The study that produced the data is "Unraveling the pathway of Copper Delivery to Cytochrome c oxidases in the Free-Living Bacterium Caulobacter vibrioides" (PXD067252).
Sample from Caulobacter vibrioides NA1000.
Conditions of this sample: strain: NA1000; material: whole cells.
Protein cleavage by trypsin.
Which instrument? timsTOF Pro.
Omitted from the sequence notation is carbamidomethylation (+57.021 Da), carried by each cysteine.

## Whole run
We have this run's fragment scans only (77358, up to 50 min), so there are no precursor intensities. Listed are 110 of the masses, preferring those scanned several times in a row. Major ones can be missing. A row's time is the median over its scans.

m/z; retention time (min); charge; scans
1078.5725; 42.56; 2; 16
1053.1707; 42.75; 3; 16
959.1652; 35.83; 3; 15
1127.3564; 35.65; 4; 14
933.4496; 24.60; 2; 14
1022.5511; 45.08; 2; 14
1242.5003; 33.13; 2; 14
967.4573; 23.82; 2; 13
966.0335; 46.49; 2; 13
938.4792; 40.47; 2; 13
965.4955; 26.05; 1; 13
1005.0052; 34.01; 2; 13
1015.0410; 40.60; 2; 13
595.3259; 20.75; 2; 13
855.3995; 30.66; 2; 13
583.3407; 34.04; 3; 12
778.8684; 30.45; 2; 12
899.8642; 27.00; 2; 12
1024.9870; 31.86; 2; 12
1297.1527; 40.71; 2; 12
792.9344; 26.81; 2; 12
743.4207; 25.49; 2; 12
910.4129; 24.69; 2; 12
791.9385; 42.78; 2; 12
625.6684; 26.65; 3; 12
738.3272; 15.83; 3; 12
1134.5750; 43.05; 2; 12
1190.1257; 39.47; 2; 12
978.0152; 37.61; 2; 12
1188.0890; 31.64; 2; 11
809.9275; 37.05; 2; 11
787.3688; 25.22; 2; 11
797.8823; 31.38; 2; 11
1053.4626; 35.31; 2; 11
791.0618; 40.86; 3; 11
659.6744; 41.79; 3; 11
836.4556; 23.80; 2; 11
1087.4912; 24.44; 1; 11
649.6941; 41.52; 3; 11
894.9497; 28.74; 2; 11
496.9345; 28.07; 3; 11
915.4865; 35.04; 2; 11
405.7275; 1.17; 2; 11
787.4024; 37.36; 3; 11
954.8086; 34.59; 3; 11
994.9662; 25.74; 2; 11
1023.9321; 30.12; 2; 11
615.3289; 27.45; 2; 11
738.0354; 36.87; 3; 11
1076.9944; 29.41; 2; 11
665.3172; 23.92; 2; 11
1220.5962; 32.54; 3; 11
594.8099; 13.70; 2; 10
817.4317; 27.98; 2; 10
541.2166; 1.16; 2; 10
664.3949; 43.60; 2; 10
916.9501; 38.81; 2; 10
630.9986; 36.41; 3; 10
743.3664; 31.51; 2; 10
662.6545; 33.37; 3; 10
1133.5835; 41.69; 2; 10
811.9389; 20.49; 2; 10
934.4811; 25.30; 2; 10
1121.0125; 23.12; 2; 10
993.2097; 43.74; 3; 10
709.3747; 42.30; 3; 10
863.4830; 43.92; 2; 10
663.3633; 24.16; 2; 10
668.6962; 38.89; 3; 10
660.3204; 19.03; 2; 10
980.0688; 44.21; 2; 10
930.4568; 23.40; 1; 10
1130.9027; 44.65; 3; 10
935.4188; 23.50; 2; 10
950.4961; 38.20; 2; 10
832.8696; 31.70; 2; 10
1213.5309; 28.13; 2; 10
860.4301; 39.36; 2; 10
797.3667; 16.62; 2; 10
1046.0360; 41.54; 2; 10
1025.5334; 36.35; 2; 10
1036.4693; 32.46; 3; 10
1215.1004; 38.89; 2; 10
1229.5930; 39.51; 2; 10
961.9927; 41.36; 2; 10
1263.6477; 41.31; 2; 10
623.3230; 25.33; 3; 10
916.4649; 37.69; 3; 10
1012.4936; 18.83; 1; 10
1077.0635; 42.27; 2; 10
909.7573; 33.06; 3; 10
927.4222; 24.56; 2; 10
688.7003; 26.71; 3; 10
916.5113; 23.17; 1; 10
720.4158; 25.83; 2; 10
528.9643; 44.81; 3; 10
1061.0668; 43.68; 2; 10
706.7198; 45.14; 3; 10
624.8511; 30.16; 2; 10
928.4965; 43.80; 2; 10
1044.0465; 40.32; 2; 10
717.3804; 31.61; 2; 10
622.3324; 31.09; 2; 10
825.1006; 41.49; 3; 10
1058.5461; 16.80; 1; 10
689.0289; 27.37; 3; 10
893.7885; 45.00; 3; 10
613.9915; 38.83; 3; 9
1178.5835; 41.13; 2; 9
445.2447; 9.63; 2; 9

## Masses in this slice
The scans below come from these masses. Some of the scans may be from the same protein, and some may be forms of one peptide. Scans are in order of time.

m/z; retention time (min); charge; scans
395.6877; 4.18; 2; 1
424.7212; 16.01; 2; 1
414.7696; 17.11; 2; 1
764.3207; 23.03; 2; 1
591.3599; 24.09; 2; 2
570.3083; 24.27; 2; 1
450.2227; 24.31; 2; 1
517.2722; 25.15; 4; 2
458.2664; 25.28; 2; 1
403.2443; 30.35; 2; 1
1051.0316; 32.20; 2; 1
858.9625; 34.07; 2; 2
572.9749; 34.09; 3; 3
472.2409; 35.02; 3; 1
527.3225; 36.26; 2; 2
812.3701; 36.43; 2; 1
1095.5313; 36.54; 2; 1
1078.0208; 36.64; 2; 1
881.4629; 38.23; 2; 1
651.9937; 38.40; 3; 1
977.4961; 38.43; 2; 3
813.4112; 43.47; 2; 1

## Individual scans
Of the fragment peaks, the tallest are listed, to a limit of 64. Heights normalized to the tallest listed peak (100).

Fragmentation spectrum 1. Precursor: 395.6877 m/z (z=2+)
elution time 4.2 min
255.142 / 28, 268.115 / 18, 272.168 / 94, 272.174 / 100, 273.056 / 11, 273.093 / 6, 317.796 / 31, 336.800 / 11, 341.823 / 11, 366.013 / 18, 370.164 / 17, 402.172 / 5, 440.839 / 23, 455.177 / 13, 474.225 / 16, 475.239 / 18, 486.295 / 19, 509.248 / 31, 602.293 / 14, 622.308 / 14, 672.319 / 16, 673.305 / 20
Likeliest peptide: TSQSDPR [99%]
Protein: Ribosomal RNA small subunit methyltransferase G (rsmG, B8GW32)
Fragment assignments: 272.174 = y2, 255.142 = y2-NH3, 474.225 = y4, 602.293 = y5

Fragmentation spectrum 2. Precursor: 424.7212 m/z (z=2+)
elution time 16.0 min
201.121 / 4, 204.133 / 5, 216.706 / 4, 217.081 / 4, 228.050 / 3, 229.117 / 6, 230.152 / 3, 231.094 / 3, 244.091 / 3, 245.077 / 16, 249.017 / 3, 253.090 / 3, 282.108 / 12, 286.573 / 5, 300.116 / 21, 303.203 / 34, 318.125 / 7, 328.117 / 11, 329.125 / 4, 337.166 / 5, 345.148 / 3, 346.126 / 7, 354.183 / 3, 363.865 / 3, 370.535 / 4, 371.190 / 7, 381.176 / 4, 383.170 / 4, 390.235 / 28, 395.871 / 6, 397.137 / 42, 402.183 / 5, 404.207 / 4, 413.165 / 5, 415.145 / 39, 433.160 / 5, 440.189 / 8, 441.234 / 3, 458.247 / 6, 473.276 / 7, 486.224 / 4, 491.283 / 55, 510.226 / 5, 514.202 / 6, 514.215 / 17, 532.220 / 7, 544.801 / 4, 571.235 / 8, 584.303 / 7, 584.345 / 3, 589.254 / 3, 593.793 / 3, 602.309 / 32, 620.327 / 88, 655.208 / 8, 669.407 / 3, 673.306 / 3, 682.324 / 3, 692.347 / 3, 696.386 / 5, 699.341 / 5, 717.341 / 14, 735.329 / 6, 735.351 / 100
Likeliest peptide: LDETSVGK [99%]
Protein: Uncharacterized protein (CCNA_03557, A0A0H3CBW5)
Fragment assignments: 735.351 = y7, 620.327 = y6, 491.283 = y5, 303.203 = y3, 602.309 = y6-H2O, 390.235 = y4, 245.077 = int(DE), 717.341 = y7-H2O, 473.276 = y5-H2O, 346.126 = int(DET), 229.117 = b2, 433.160 = int(DETS), 204.133 = y2, 201.121 = a2, 217.081 = int(DE-CO)

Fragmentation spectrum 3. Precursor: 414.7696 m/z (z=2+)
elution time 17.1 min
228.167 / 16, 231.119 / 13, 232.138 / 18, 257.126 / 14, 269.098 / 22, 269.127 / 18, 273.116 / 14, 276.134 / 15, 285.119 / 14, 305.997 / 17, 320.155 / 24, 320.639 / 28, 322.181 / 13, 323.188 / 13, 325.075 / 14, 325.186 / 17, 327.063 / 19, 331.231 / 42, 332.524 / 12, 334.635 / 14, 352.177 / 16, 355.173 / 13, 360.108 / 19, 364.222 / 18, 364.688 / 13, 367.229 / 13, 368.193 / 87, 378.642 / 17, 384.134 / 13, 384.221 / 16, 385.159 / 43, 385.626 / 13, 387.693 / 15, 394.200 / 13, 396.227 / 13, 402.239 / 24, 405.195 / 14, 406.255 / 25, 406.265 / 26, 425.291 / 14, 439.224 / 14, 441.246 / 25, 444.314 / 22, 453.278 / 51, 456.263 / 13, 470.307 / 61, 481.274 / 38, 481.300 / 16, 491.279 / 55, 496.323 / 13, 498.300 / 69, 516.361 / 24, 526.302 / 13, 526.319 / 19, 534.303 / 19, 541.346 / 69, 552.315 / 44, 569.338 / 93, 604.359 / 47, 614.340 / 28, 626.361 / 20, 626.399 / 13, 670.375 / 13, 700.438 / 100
Likeliest peptide: KGQALALK [95%]
Protein: TIGR02301 family protein (CCNA_03486, A0A0H3CF25)
Fragment assignments: 569.338 = b6, 368.193 = b4-NH3, 498.300 = b5, 470.307 = a5, 552.315 = b6-NH3, 331.231 = y3, 481.274 = b5-NH3, 406.255 = prec-NH3(2+), 444.314 = y4, 384.221 = int(QALA)

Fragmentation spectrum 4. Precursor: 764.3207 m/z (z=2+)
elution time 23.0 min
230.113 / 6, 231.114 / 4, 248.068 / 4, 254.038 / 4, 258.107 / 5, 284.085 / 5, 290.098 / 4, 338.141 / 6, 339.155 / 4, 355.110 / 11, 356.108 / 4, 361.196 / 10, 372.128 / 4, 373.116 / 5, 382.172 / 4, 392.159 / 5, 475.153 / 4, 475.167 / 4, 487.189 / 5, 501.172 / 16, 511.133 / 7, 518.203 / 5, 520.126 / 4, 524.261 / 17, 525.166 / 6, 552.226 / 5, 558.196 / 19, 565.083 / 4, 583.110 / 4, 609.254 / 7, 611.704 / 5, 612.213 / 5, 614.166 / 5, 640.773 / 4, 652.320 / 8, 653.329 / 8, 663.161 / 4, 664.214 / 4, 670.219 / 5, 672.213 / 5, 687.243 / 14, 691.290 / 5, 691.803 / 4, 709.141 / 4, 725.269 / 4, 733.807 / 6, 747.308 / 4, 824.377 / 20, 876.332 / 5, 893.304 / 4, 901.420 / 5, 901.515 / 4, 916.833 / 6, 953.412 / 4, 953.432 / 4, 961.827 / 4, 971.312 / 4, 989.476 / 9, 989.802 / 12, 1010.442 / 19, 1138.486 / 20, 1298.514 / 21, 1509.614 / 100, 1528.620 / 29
Likeliest peptide: QTCQGEGDQYWR [99%]
Protein: TIGR02301 family protein (CCNA_03486, A0A0H3CF25)
Fragment assignments: 1298.514 = y10, 824.377 = y6, 1138.486 = y9, 1010.442 = y8, 558.196 = b5-NH3, 524.261 = y3, 501.172 = b4-NH3, 687.243 = b6-NH3, 361.196 = y2, 652.320 = y4, 230.113 = b2, 876.332 = b8, 518.203 = b4, 691.290 = y11-H2O(2+), 373.116 = b3-NH3, 953.412 = y7, 372.128 = b3-H2O

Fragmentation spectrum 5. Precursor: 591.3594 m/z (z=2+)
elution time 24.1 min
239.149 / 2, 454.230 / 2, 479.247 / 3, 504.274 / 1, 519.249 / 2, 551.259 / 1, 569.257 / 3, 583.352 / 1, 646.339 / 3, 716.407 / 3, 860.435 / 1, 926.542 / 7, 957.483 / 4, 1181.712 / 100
Likeliest peptide: VRPLTLGQAAR [60%]; alternatively anything else [40%]
Protein: tRNA uridine 5-carboxymethylaminomethyl modification enzyme MnmG (mnmG, B8GW33), if the peptide is right
Fragment assignments: 1181.712 = prec, 926.542 = y9, 716.407 = y7, 239.149 = b2-NH3

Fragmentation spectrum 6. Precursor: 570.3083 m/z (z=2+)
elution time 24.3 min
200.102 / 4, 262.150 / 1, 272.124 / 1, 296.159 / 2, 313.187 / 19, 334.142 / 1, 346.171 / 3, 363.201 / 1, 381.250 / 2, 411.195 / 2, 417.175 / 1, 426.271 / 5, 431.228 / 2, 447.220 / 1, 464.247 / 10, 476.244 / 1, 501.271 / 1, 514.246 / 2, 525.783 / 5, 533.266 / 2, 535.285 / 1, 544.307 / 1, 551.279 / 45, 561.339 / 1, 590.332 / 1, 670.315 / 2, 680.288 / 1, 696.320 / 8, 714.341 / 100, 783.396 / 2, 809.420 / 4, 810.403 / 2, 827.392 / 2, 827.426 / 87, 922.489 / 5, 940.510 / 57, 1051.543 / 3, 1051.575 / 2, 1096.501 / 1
Likeliest peptide: AQILYSTTSR [99%]
Protein: Uncharacterized protein (CCNA_03557, A0A0H3CBW5)
Fragment assignments: 714.341 = y6, 827.426 = y7, 940.510 = y8, 551.279 = y5, 313.187 = b3, 464.247 = y4, 525.783 = y9-H2O(2+), 426.271 = b4, 200.102 = b2, 809.420 = y7-H2O, 1051.543 = y9-NH3, 346.171 = y3-NH3, 810.403 = y7-NH3, 533.266 = y5-H2O, 296.159 = b3-NH3, 447.220 = y4-NH3, 262.150 = y2, 363.201 = y3

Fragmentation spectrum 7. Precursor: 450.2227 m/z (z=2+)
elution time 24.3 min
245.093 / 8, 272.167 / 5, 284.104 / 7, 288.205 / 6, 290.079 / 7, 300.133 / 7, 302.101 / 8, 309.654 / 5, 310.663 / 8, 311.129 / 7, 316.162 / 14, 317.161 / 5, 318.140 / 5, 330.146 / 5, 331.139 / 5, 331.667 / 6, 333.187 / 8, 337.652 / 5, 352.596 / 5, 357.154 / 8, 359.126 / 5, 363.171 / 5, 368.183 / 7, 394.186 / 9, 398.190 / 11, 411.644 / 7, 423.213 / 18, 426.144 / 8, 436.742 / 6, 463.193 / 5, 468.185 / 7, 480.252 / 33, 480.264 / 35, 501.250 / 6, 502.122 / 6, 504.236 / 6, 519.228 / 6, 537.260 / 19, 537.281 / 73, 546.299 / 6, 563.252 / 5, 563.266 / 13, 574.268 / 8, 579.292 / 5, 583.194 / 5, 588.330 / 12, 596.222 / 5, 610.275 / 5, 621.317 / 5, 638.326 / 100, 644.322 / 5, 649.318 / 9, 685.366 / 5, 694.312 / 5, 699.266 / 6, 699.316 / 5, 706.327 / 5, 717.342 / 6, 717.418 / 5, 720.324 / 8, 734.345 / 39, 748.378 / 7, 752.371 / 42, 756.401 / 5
Likeliest peptide: FNTGFASR [99%]
Protein: TIGR02301 family protein (CCNA_03486, A0A0H3CF25)
Fragment assignments: 638.326 = y6, 537.281 = y5, 752.371 = y7, 734.345 = y7-H2O, 480.252 = y4, 316.162 = y3-NH3, 333.187 = y3, 245.093 = b2-NH3, 310.663 = y6-H2O(2+), 363.171 = b3

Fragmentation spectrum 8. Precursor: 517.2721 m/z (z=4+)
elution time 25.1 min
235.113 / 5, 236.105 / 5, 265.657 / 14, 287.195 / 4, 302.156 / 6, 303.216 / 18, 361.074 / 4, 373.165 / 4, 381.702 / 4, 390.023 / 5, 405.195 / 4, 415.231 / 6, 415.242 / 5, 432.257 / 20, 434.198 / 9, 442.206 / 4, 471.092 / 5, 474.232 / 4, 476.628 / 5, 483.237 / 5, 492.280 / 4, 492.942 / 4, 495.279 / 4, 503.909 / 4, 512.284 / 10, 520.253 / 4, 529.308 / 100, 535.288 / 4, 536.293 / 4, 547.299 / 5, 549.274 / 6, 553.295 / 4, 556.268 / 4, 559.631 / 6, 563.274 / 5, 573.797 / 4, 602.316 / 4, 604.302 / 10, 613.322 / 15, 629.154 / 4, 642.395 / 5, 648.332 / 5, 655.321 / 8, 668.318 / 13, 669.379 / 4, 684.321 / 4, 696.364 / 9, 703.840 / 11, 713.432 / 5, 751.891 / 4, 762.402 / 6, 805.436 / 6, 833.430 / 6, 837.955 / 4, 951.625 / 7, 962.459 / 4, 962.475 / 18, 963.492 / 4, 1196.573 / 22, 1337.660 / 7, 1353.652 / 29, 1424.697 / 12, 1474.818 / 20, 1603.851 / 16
Likeliest peptide: EVYAEHRPELEAIPEKR [99%]
Protein: Carbonic anhydrase (CCNA_03684, A0A0H3CC78)
Fragment assignments: 529.308 = y4, 1353.652 = b11, 432.257 = y3, 1474.818 = y12, 303.216 = y2, 1603.851 = y13, 613.322 = y15(3+), 668.318 = b11-H2O(2+), 1424.697 = b12, 703.840 = b12-H2O(2+), 512.284 = y4-NH3, 604.302 = b10-NH3(2+), 415.231 = y3-NH3, 642.395 = y5, 713.432 = y6, 556.268 = b9(2+), 669.379 = y11(2+), 492.280 = y12(3+), 837.955 = y14(2+), 535.288 = y13(3+)

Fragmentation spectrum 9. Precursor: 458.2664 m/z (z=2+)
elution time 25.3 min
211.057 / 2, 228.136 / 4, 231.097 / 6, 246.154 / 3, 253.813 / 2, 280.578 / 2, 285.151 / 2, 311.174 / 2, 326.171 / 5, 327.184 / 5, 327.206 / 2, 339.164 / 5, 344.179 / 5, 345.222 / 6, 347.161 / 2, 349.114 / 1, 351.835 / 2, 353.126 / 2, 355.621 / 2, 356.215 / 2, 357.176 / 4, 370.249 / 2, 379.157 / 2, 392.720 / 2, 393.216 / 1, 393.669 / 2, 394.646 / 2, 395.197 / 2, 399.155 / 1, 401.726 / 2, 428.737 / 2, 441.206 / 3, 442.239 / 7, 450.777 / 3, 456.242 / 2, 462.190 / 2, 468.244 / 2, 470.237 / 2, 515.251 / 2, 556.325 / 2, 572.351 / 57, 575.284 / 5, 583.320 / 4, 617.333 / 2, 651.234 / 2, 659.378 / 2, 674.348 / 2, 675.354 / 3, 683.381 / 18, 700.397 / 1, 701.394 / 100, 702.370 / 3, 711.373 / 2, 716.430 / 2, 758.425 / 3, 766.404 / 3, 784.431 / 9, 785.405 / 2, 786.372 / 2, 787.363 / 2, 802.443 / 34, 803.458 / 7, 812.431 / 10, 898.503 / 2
Likeliest peptide: LTELNVAR [99%]
Protein: Carbonic anhydrase (CCNA_03684, A0A0H3CC78)
Fragment assignments: 701.394 = y6, 572.351 = y5, 802.443 = y7, 683.381 = y6-H2O, 784.431 = y7-H2O, 442.239 = y4-NH3, 345.222 = y3, 231.097 = int(TE), 326.171 = b3-H2O, 339.164 = int(ELN-H2O), 344.179 = b3, 357.176 = int(ELN), 228.136 = int(LN), 246.154 = y2, 401.726 = y7(2+), 785.405 = y7-NH3, 392.720 = y7-H2O(2+), 456.242 = int(ELNV), 393.216 = y7-NH3(2+)

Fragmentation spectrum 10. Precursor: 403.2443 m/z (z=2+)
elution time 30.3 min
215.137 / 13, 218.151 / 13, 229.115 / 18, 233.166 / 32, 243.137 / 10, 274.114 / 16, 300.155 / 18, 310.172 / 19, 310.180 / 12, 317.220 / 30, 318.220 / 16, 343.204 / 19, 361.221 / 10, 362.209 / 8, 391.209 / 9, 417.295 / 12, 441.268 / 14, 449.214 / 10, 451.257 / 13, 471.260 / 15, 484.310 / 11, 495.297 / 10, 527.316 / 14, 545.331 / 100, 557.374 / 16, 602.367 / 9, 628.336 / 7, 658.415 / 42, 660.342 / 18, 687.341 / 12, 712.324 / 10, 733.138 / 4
Likeliest peptide: FLEVVAK [95%]
Protein: Ribosomal RNA small subunit methyltransferase G (rsmG, B8GW32)
Fragment assignments: 545.331 = y5, 658.415 = y6, 233.166 = a2, 317.220 = y3, 471.260 = b4-H2O, 527.316 = y5-H2O, 441.268 = int(LEVV), 218.151 = y2, 362.209 = a3

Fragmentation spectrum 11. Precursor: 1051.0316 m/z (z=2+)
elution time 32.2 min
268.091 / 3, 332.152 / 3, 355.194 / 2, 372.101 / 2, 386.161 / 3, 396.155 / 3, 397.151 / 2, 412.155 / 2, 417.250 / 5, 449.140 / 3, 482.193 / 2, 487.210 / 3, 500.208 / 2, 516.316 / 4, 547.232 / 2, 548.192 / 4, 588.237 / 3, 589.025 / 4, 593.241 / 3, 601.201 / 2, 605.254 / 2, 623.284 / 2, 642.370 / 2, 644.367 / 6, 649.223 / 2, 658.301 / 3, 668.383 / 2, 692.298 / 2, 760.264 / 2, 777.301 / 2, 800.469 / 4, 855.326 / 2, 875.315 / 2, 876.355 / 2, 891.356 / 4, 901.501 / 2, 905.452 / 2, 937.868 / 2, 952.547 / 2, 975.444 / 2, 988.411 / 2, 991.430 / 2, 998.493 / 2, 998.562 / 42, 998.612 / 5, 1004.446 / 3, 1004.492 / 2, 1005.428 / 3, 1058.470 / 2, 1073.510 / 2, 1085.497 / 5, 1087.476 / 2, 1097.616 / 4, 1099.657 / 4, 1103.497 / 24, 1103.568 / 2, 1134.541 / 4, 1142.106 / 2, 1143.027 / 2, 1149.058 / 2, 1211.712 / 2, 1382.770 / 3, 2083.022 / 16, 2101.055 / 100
Likeliest peptide: AGSQSSSDGNIVPTGVQVGGGVK [90%]
Protein: Flagellar basal-body rod protein FlgG (flgG, Q06172)
Fragment assignments: 2101.055 = prec, 998.562 = y11, 1103.497 = b12, 644.367 = y7, 1085.497 = b12-H2O, 417.250 = y5, 1097.616 = y12, 800.469 = y9, 516.316 = y6, 891.356 = b10, 1004.446 = b11, 588.237 = b7-NH3, 500.208 = b6-H2O, 760.264 = b9-NH3, 901.501 = y10, 777.301 = b9, 605.254 = b7

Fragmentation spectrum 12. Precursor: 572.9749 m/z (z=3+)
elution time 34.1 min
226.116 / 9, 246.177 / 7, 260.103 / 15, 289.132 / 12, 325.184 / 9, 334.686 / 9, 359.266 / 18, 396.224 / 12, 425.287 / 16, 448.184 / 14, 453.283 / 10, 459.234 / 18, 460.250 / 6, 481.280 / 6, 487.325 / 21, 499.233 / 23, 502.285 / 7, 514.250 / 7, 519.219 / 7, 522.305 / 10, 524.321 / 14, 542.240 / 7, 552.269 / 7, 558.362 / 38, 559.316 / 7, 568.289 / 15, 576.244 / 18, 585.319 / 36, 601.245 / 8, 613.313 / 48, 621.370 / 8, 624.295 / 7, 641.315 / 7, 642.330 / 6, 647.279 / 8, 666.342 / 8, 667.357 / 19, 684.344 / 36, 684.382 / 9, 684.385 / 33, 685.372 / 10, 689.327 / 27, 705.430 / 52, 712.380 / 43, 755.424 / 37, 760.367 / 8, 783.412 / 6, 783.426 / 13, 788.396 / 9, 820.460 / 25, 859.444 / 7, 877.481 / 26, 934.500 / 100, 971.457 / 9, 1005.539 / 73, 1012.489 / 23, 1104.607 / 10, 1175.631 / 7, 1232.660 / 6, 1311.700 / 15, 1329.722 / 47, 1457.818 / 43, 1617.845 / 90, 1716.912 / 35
Likeliest peptide: VCKPQVAGGDFAQLVK [99%]
Protein: Uncharacterized protein (CCNA_03557, A0A0H3CBW5)
Fragment assignments: 934.500 = y9, 1617.845 = y15, 1005.539 = y10, 705.430 = y6, 613.313 = b5, 1329.722 = y13, 712.380 = b6, 1457.818 = y14, 558.362 = y5, 755.424 = a7, 585.319 = a5, 1716.912 = prec, 684.385 = a6, 877.481 = y8, 820.460 = y7, 1012.489 = b10, 487.325 = y4, 359.266 = y3, 260.103 = b2, 1311.700 = y13-H2O, 289.132 = int(CK), 396.224 = int(PQVA), 453.283 = int(KPQV), 1104.607 = y11, 783.412 = b7, 1232.660 = y12

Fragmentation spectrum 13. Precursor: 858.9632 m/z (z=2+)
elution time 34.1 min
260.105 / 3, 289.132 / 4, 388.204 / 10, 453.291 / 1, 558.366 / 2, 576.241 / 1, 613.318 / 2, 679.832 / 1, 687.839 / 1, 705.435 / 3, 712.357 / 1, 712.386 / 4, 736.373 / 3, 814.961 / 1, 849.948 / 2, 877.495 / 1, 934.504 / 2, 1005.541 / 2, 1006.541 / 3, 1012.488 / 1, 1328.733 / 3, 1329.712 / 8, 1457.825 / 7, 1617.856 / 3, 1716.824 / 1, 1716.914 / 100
The same neutral mass as scan 12, at another charge and at about the same time. Recurring here: scan 12's y5, y6, y8, y9, y10, y13, y14 and y15.
Likeliest peptide: VCKPQVAGGDFAQLVK [99%]
Protein: Uncharacterized protein (CCNA_03557, A0A0H3CBW5)
Fragment assignments: 1716.914 = prec, 388.204 = b3, 1329.712 = y13, 1457.825 = y14, 712.386 = b6, 1617.856 = y15, 736.373 = b14(2+), 705.435 = y6, 260.105 = b2, 1006.541 = y10 13C, 849.948 = prec-H2O(2+), 1005.541 = y10, 934.504 = y9, 613.318 = b5, 558.366 = y5, 679.832 = b13(2+), 877.495 = y8, 1012.488 = b10

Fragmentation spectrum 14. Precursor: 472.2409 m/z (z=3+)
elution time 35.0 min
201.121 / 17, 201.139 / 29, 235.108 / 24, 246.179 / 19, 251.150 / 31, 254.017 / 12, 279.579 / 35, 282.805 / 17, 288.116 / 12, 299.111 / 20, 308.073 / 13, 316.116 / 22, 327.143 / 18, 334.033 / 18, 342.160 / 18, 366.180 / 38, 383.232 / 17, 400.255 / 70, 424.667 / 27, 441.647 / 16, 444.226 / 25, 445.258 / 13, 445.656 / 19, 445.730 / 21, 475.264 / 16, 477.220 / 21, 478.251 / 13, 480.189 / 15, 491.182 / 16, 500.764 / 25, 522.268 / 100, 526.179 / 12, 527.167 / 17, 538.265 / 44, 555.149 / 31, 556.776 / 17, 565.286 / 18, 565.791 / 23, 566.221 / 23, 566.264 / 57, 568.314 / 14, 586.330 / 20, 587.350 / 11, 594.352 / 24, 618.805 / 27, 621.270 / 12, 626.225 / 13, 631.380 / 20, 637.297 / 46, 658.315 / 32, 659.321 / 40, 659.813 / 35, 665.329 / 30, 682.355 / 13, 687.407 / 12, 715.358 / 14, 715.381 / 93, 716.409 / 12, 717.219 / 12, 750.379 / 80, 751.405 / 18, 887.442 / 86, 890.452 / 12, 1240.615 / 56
Likeliest peptide: VGEEIHLDFEAR [90%]
Protein: tRNA pseudouridine synthase A (truA, B8GYF0)
Fragment assignments: 522.268 = y4, 887.442 = y7, 750.379 = y6, 1240.615 = y10-H2O, 637.297 = y5, 366.180 = int(HLD), 658.315 = y11(2+), 665.329 = b6, 444.226 = y7(2+), 500.764 = y8(2+), 565.791 = y9(2+) 13C, 316.116 = int(GEE), 565.286 = y9(2+), 556.776 = y9-NH3(2+)

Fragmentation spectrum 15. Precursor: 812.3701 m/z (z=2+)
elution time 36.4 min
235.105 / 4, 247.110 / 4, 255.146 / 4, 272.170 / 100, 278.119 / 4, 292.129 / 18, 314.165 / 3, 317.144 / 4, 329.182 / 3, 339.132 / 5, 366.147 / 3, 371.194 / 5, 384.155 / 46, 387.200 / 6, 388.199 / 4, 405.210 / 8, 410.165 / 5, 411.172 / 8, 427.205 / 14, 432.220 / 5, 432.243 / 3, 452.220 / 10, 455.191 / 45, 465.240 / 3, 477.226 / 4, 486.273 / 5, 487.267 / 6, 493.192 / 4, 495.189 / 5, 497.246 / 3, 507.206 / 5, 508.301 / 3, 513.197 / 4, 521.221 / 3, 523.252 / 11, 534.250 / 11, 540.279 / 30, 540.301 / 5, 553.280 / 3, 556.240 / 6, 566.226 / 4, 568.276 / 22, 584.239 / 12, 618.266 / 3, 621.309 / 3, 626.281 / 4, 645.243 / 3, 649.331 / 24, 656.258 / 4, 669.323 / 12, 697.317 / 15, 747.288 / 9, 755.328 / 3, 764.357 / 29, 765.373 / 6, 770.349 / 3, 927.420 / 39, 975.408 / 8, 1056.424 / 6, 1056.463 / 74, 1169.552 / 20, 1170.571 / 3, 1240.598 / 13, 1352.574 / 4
Likeliest peptide: YGYAIEYDYVDPR [99%]
Protein: tRNA uridine 5-carboxymethylaminomethyl modification enzyme MnmG (mnmG, B8GW33)
Fragment assignments: 272.170 = y2, 1056.463 = y8, 384.155 = b3, 455.191 = b4, 927.420 = y7, 540.279 = a5, 764.357 = y6, 649.331 = y5, 568.276 = b5, 1169.552 = y9, 292.129 = int(GYA), 697.317 = b6, 1240.598 = y10, 669.323 = a6, 975.408 = b8, 405.210 = int(GYAI), 387.200 = y3, 486.273 = y4, 235.105 = int(YA), 255.146 = y2-NH3, 1352.574 = b11, 493.192 = int(DYVD), 366.147 = b3-H2O, 521.221 = int(IEYD)

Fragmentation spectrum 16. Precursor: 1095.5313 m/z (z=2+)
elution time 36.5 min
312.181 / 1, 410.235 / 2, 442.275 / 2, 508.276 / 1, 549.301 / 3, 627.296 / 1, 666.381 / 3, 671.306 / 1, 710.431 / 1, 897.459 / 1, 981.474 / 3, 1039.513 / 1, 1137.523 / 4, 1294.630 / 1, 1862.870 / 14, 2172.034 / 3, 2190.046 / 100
Likeliest peptide: IDVPQIACGVTYTTEETHR [90%]
Protein: tRNA uridine 5-carboxymethylaminomethyl modification enzyme MnmG (mnmG, B8GW33)
Fragment assignments: 2190.046 = prec, 1862.870 = y16, 1137.523 = y9, 981.474 = y17(2+), 666.381 = b6, 312.181 = y2, 671.306 = y5, 897.459 = b8

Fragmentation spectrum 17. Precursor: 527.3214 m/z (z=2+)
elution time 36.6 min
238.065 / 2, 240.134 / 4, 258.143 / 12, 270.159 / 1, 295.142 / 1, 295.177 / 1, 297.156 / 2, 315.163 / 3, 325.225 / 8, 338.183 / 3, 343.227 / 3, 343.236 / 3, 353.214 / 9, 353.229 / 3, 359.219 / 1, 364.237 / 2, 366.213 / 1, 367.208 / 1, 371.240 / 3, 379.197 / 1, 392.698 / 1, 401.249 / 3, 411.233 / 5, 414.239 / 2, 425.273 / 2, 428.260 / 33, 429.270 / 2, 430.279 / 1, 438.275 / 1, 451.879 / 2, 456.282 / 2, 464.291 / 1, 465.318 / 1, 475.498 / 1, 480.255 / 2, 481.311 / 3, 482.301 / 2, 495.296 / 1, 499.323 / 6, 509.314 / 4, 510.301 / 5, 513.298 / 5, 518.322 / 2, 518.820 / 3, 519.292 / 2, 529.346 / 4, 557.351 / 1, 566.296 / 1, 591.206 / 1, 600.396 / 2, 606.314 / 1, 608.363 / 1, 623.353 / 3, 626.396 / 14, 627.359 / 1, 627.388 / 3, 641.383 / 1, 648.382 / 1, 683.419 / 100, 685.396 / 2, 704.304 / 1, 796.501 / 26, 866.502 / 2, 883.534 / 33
Likeliest peptide: GISLGVVGPVR [90%]
Protein: tRNA uridine 5-carboxymethylaminomethyl modification enzyme MnmG (mnmG, B8GW33)
Fragment assignments: 683.419 = b8, 883.534 = y9, 428.260 = y4, 796.501 = y8, 626.396 = b7, 258.143 = b3, 353.214 = b4-H2O, 510.301 = y5-NH3, 411.233 = y4-NH3, 509.314 = b6-H2O, 240.134 = b3-H2O, 518.820 = prec-NH3(2+), 371.240 = y3, 353.229 = y3-H2O, 518.322 = prec-H2O(2+), 866.502 = y9-NH3

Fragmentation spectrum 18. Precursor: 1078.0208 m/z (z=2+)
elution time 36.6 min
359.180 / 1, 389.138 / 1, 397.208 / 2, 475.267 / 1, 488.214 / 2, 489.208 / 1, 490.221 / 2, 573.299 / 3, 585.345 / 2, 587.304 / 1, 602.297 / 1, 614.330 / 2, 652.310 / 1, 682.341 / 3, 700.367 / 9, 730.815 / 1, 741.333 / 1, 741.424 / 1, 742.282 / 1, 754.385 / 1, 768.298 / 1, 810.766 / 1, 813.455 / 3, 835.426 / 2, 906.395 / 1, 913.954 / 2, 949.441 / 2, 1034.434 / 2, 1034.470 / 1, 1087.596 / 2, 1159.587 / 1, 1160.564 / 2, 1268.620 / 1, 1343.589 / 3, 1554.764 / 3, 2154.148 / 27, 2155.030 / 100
Likeliest peptide: SWDVIVIGGGHAGCEAAAASAR [90%]
Protein: tRNA uridine 5-carboxymethylaminomethyl modification enzyme MnmG (mnmG, B8GW33)
Fragment assignments: 2155.030 = prec, 700.367 = b6, 1554.764 = y17, 813.455 = b7, 488.214 = b4, 1034.470 = y11, 389.138 = b3, 475.267 = y5, 906.395 = y9

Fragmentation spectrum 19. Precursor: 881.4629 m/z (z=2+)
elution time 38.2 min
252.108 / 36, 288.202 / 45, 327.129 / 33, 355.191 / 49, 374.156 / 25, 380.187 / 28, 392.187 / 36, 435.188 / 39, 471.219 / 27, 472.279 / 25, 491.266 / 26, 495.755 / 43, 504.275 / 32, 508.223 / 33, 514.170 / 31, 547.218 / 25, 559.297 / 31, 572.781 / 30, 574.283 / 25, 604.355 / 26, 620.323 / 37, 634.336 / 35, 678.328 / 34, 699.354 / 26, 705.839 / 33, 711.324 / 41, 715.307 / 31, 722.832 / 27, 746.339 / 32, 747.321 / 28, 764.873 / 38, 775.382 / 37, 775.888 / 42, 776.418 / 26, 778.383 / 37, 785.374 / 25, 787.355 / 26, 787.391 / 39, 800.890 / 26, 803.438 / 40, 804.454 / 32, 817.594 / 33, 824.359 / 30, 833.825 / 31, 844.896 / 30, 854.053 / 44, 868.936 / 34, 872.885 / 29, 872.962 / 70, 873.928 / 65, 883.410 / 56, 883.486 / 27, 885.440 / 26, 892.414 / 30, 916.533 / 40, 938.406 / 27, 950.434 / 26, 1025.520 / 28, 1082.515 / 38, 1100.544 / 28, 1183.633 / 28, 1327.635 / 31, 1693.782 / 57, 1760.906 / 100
Likeliest peptide: VISTADQMLQATSQLR [90%]
Protein: Flagellar basal-body rod protein FlgG (flgG, Q06172)
Fragment assignments: 872.962 = prec-NH3(2+), 288.202 = y2, 775.888 = y14(2+) 13C, 916.533 = y8, 803.438 = y7, 775.382 = y14(2+), 472.279 = b5

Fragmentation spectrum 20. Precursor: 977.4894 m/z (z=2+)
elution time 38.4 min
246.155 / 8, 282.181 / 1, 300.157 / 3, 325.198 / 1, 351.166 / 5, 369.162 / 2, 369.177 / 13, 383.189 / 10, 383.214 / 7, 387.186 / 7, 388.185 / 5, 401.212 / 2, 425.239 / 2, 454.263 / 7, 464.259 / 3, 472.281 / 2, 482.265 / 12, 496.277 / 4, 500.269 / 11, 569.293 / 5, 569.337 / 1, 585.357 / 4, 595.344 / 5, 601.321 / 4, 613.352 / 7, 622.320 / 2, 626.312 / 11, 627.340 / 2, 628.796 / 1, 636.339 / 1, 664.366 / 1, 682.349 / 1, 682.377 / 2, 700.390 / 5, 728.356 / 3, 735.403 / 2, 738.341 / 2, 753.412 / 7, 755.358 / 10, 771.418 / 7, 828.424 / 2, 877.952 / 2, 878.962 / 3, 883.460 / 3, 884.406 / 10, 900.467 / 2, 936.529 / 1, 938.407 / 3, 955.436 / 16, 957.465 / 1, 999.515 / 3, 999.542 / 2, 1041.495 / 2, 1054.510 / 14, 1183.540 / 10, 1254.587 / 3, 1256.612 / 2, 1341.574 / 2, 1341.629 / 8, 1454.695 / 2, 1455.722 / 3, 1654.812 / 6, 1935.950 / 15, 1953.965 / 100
Likeliest peptide: EAVSILSAEVAEEGWHAR [99%]
Protein: tRNA pseudouridine synthase A (truA, B8GYF0)
Fragment assignments: 1953.965 = prec, 955.436 = y8, 1054.510 = y9, 369.177 = b4-H2O, 482.265 = b5-H2O, 500.269 = b5, 626.312 = y5, 1183.540 = y10, 755.358 = y6, 884.406 = y7, 1341.629 = y12, 246.155 = y2, 387.186 = b4, 383.214 = y3, 613.352 = b6, 753.412 = b8-H2O, 771.418 = b8, 1654.812 = y15, 569.293 = y4, 700.390 = b7, 595.344 = b6-H2O, 585.357 = a6, 1254.587 = y11, 938.407 = y8-NH3, 300.157 = b3, 1454.695 = y13, 900.467 = b9, 738.341 = y6-NH3, 682.377 = b7-H2O, 999.542 = b10

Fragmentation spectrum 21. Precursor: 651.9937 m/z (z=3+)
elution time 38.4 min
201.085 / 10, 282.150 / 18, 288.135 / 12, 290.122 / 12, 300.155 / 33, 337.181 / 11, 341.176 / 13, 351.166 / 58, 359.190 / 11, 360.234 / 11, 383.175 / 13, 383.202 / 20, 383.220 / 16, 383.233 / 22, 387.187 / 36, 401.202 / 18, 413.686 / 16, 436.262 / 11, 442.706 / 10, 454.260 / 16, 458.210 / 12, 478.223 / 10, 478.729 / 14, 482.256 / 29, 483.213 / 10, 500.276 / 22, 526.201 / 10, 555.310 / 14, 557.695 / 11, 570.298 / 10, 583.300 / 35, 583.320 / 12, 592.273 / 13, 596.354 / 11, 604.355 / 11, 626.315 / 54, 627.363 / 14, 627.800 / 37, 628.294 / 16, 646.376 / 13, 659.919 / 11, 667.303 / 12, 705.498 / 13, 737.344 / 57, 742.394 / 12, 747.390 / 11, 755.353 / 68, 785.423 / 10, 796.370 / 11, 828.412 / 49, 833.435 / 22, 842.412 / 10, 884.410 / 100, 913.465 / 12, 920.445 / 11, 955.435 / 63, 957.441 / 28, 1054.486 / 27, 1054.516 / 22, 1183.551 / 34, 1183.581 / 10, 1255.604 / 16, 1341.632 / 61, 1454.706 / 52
The same neutral mass as scan 20, at another charge and at about the same time. Shared peaks include that scan's y5, y6, y7, y8, y9, y10, y12 and y13.
Likeliest peptide: EAVSILSAEVAEEGWHAR [99%]
Protein: tRNA pseudouridine synthase A (truA, B8GYF0)
Fragment assignments: 884.410 = y7, 755.353 = y6, 955.435 = y8, 1341.632 = y12, 737.344 = y6-H2O, 626.315 = y5, 1454.706 = y13, 627.800 = y11(2+), 387.187 = b4, 1183.551 = y10, 300.155 = b3, 482.256 = b5-H2O, 500.276 = b5, 1054.516 = y9, 401.202 = int(LSAE), 282.150 = b3-H2O, 383.220 = y3, 592.273 = y10(2+), 359.190 = a4, 201.085 = b2, 442.706 = y7(2+), 478.223 = y8(2+)

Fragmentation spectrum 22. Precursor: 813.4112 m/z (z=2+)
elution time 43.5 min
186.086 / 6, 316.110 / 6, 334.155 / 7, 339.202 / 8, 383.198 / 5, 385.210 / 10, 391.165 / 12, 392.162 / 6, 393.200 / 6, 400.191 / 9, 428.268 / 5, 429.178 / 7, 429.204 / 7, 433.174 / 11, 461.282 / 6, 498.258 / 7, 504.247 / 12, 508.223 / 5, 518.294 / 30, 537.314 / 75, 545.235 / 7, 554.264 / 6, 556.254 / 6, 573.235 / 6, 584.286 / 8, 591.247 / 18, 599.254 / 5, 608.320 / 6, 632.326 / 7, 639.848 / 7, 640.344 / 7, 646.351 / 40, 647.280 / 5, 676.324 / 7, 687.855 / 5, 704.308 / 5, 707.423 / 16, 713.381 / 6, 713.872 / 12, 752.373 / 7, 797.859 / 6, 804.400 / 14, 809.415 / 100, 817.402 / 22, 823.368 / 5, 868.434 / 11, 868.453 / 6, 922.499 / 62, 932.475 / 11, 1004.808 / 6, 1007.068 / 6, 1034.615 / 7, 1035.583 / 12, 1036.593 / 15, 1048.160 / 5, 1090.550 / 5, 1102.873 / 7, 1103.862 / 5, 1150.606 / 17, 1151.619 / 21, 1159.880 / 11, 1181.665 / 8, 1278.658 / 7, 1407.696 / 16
Likeliest peptide: AEFQDLLYQTIER [99%]
Protein: Flagellar basal-body rod protein FlgG (flgG, Q06172)
Fragment assignments: 809.415 = y6, 922.499 = y7, 646.351 = y5, 518.294 = y4, 817.402 = b7, 1151.619 = y9 13C, 591.247 = b5, 1150.606 = y9, 1036.593 = y8 13C, 804.400 = prec-H2O(2+), 504.247 = int(FQDL), 1035.583 = y8, 1278.658 = y10, 640.344 = y10(2+) 13C, 639.848 = y10(2+), 573.235 = b5-H2O, 713.381 = y11(2+)

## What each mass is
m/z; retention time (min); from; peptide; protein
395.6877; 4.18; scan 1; TSQSDPR; rsmG
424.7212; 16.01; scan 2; LDETSVGK; Uncharacterized protein (A0A0H3CBW5)
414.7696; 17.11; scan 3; KGQALALK; TIGR02301 family protein (A0A0H3CF25)
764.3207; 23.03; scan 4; QTCQGEGDQYWR; TIGR02301 family protein (A0A0H3CF25)
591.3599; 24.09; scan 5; VRPLTLGQAAR (uncertain); mnmG, if the peptide is right
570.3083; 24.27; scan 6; AQILYSTTSR; Uncharacterized protein (A0A0H3CBW5)
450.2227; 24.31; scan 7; FNTGFASR; TIGR02301 family protein (A0A0H3CF25)
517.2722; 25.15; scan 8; EVYAEHRPELEAIPEKR; Carbonic anhydrase (A0A0H3CC78)
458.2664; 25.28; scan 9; LTELNVAR; Carbonic anhydrase (A0A0H3CC78)
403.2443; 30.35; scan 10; FLEVVAK; rsmG
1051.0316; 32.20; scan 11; AGSQSSSDGNIVPTGVQVGGGVK; flgG
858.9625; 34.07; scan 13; VCKPQVAGGDFAQLVK; Uncharacterized protein (A0A0H3CBW5)
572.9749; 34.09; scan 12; VCKPQVAGGDFAQLVK; Uncharacterized protein (A0A0H3CBW5)
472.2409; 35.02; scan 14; VGEEIHLDFEAR; truA
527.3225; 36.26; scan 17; GISLGVVGPVR; mnmG
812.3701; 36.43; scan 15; YGYAIEYDYVDPR; mnmG
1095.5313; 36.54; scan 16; IDVPQIACGVTYTTEETHR; mnmG
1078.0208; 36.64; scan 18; SWDVIVIGGGHAGCEAAAASAR; mnmG
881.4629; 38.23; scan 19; VISTADQMLQATSQLR; flgG
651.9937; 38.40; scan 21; EAVSILSAEVAEEGWHAR; truA
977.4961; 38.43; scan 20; EAVSILSAEVAEEGWHAR; truA
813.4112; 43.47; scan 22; AEFQDLLYQTIER; flgG

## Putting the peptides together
- Scans 1 and 10: 2 peptides of Ribosomal RNA small subunit methyltransferase G (rsmG, B8GW32). These scans cover residues 116-122 and 197-203 of its 216 residues.
- Scans 2, 6, 12 and 13: 3 peptides of Uncharacterized protein (CCNA_03557, A0A0H3CBW5). These scans cover residues 101-116, 220-227 and 232-241 of its 241 residues.
- Scans 3, 4 and 7: 3 peptides of TIGR02301 family protein (CCNA_03486, A0A0H3CF25). These scans cover residues 47-58, 82-89 and 110-117 of its 142 residues.
- Scans 8 and 9: 2 peptides of Carbonic anhydrase (CCNA_03684, A0A0H3CC78). These scans cover residues 123-139 and 145-152 of its 222 residues.
- Scans 11, 19 and 22: 3 peptides of Flagellar basal-body rod protein FlgG (flgG, Q06172). These scans cover residues 38-73 and 246-261 of its 262 residues.
- Scans 14, 20 and 21: 2 peptides of tRNA pseudouridine synthase A (truA, B8GYF0). These scans cover residues 86-103 and 179-190 of its 247 residues.
- Scans 15, 16, 17 and 18: 4 peptides of tRNA uridine 5-carboxymethylaminomethyl modification enzyme MnmG (mnmG, B8GW33). These scans cover residues 4-25, 232-250, 336-348 and 449-459 of its 618 residues. Scan 5 may belong here too.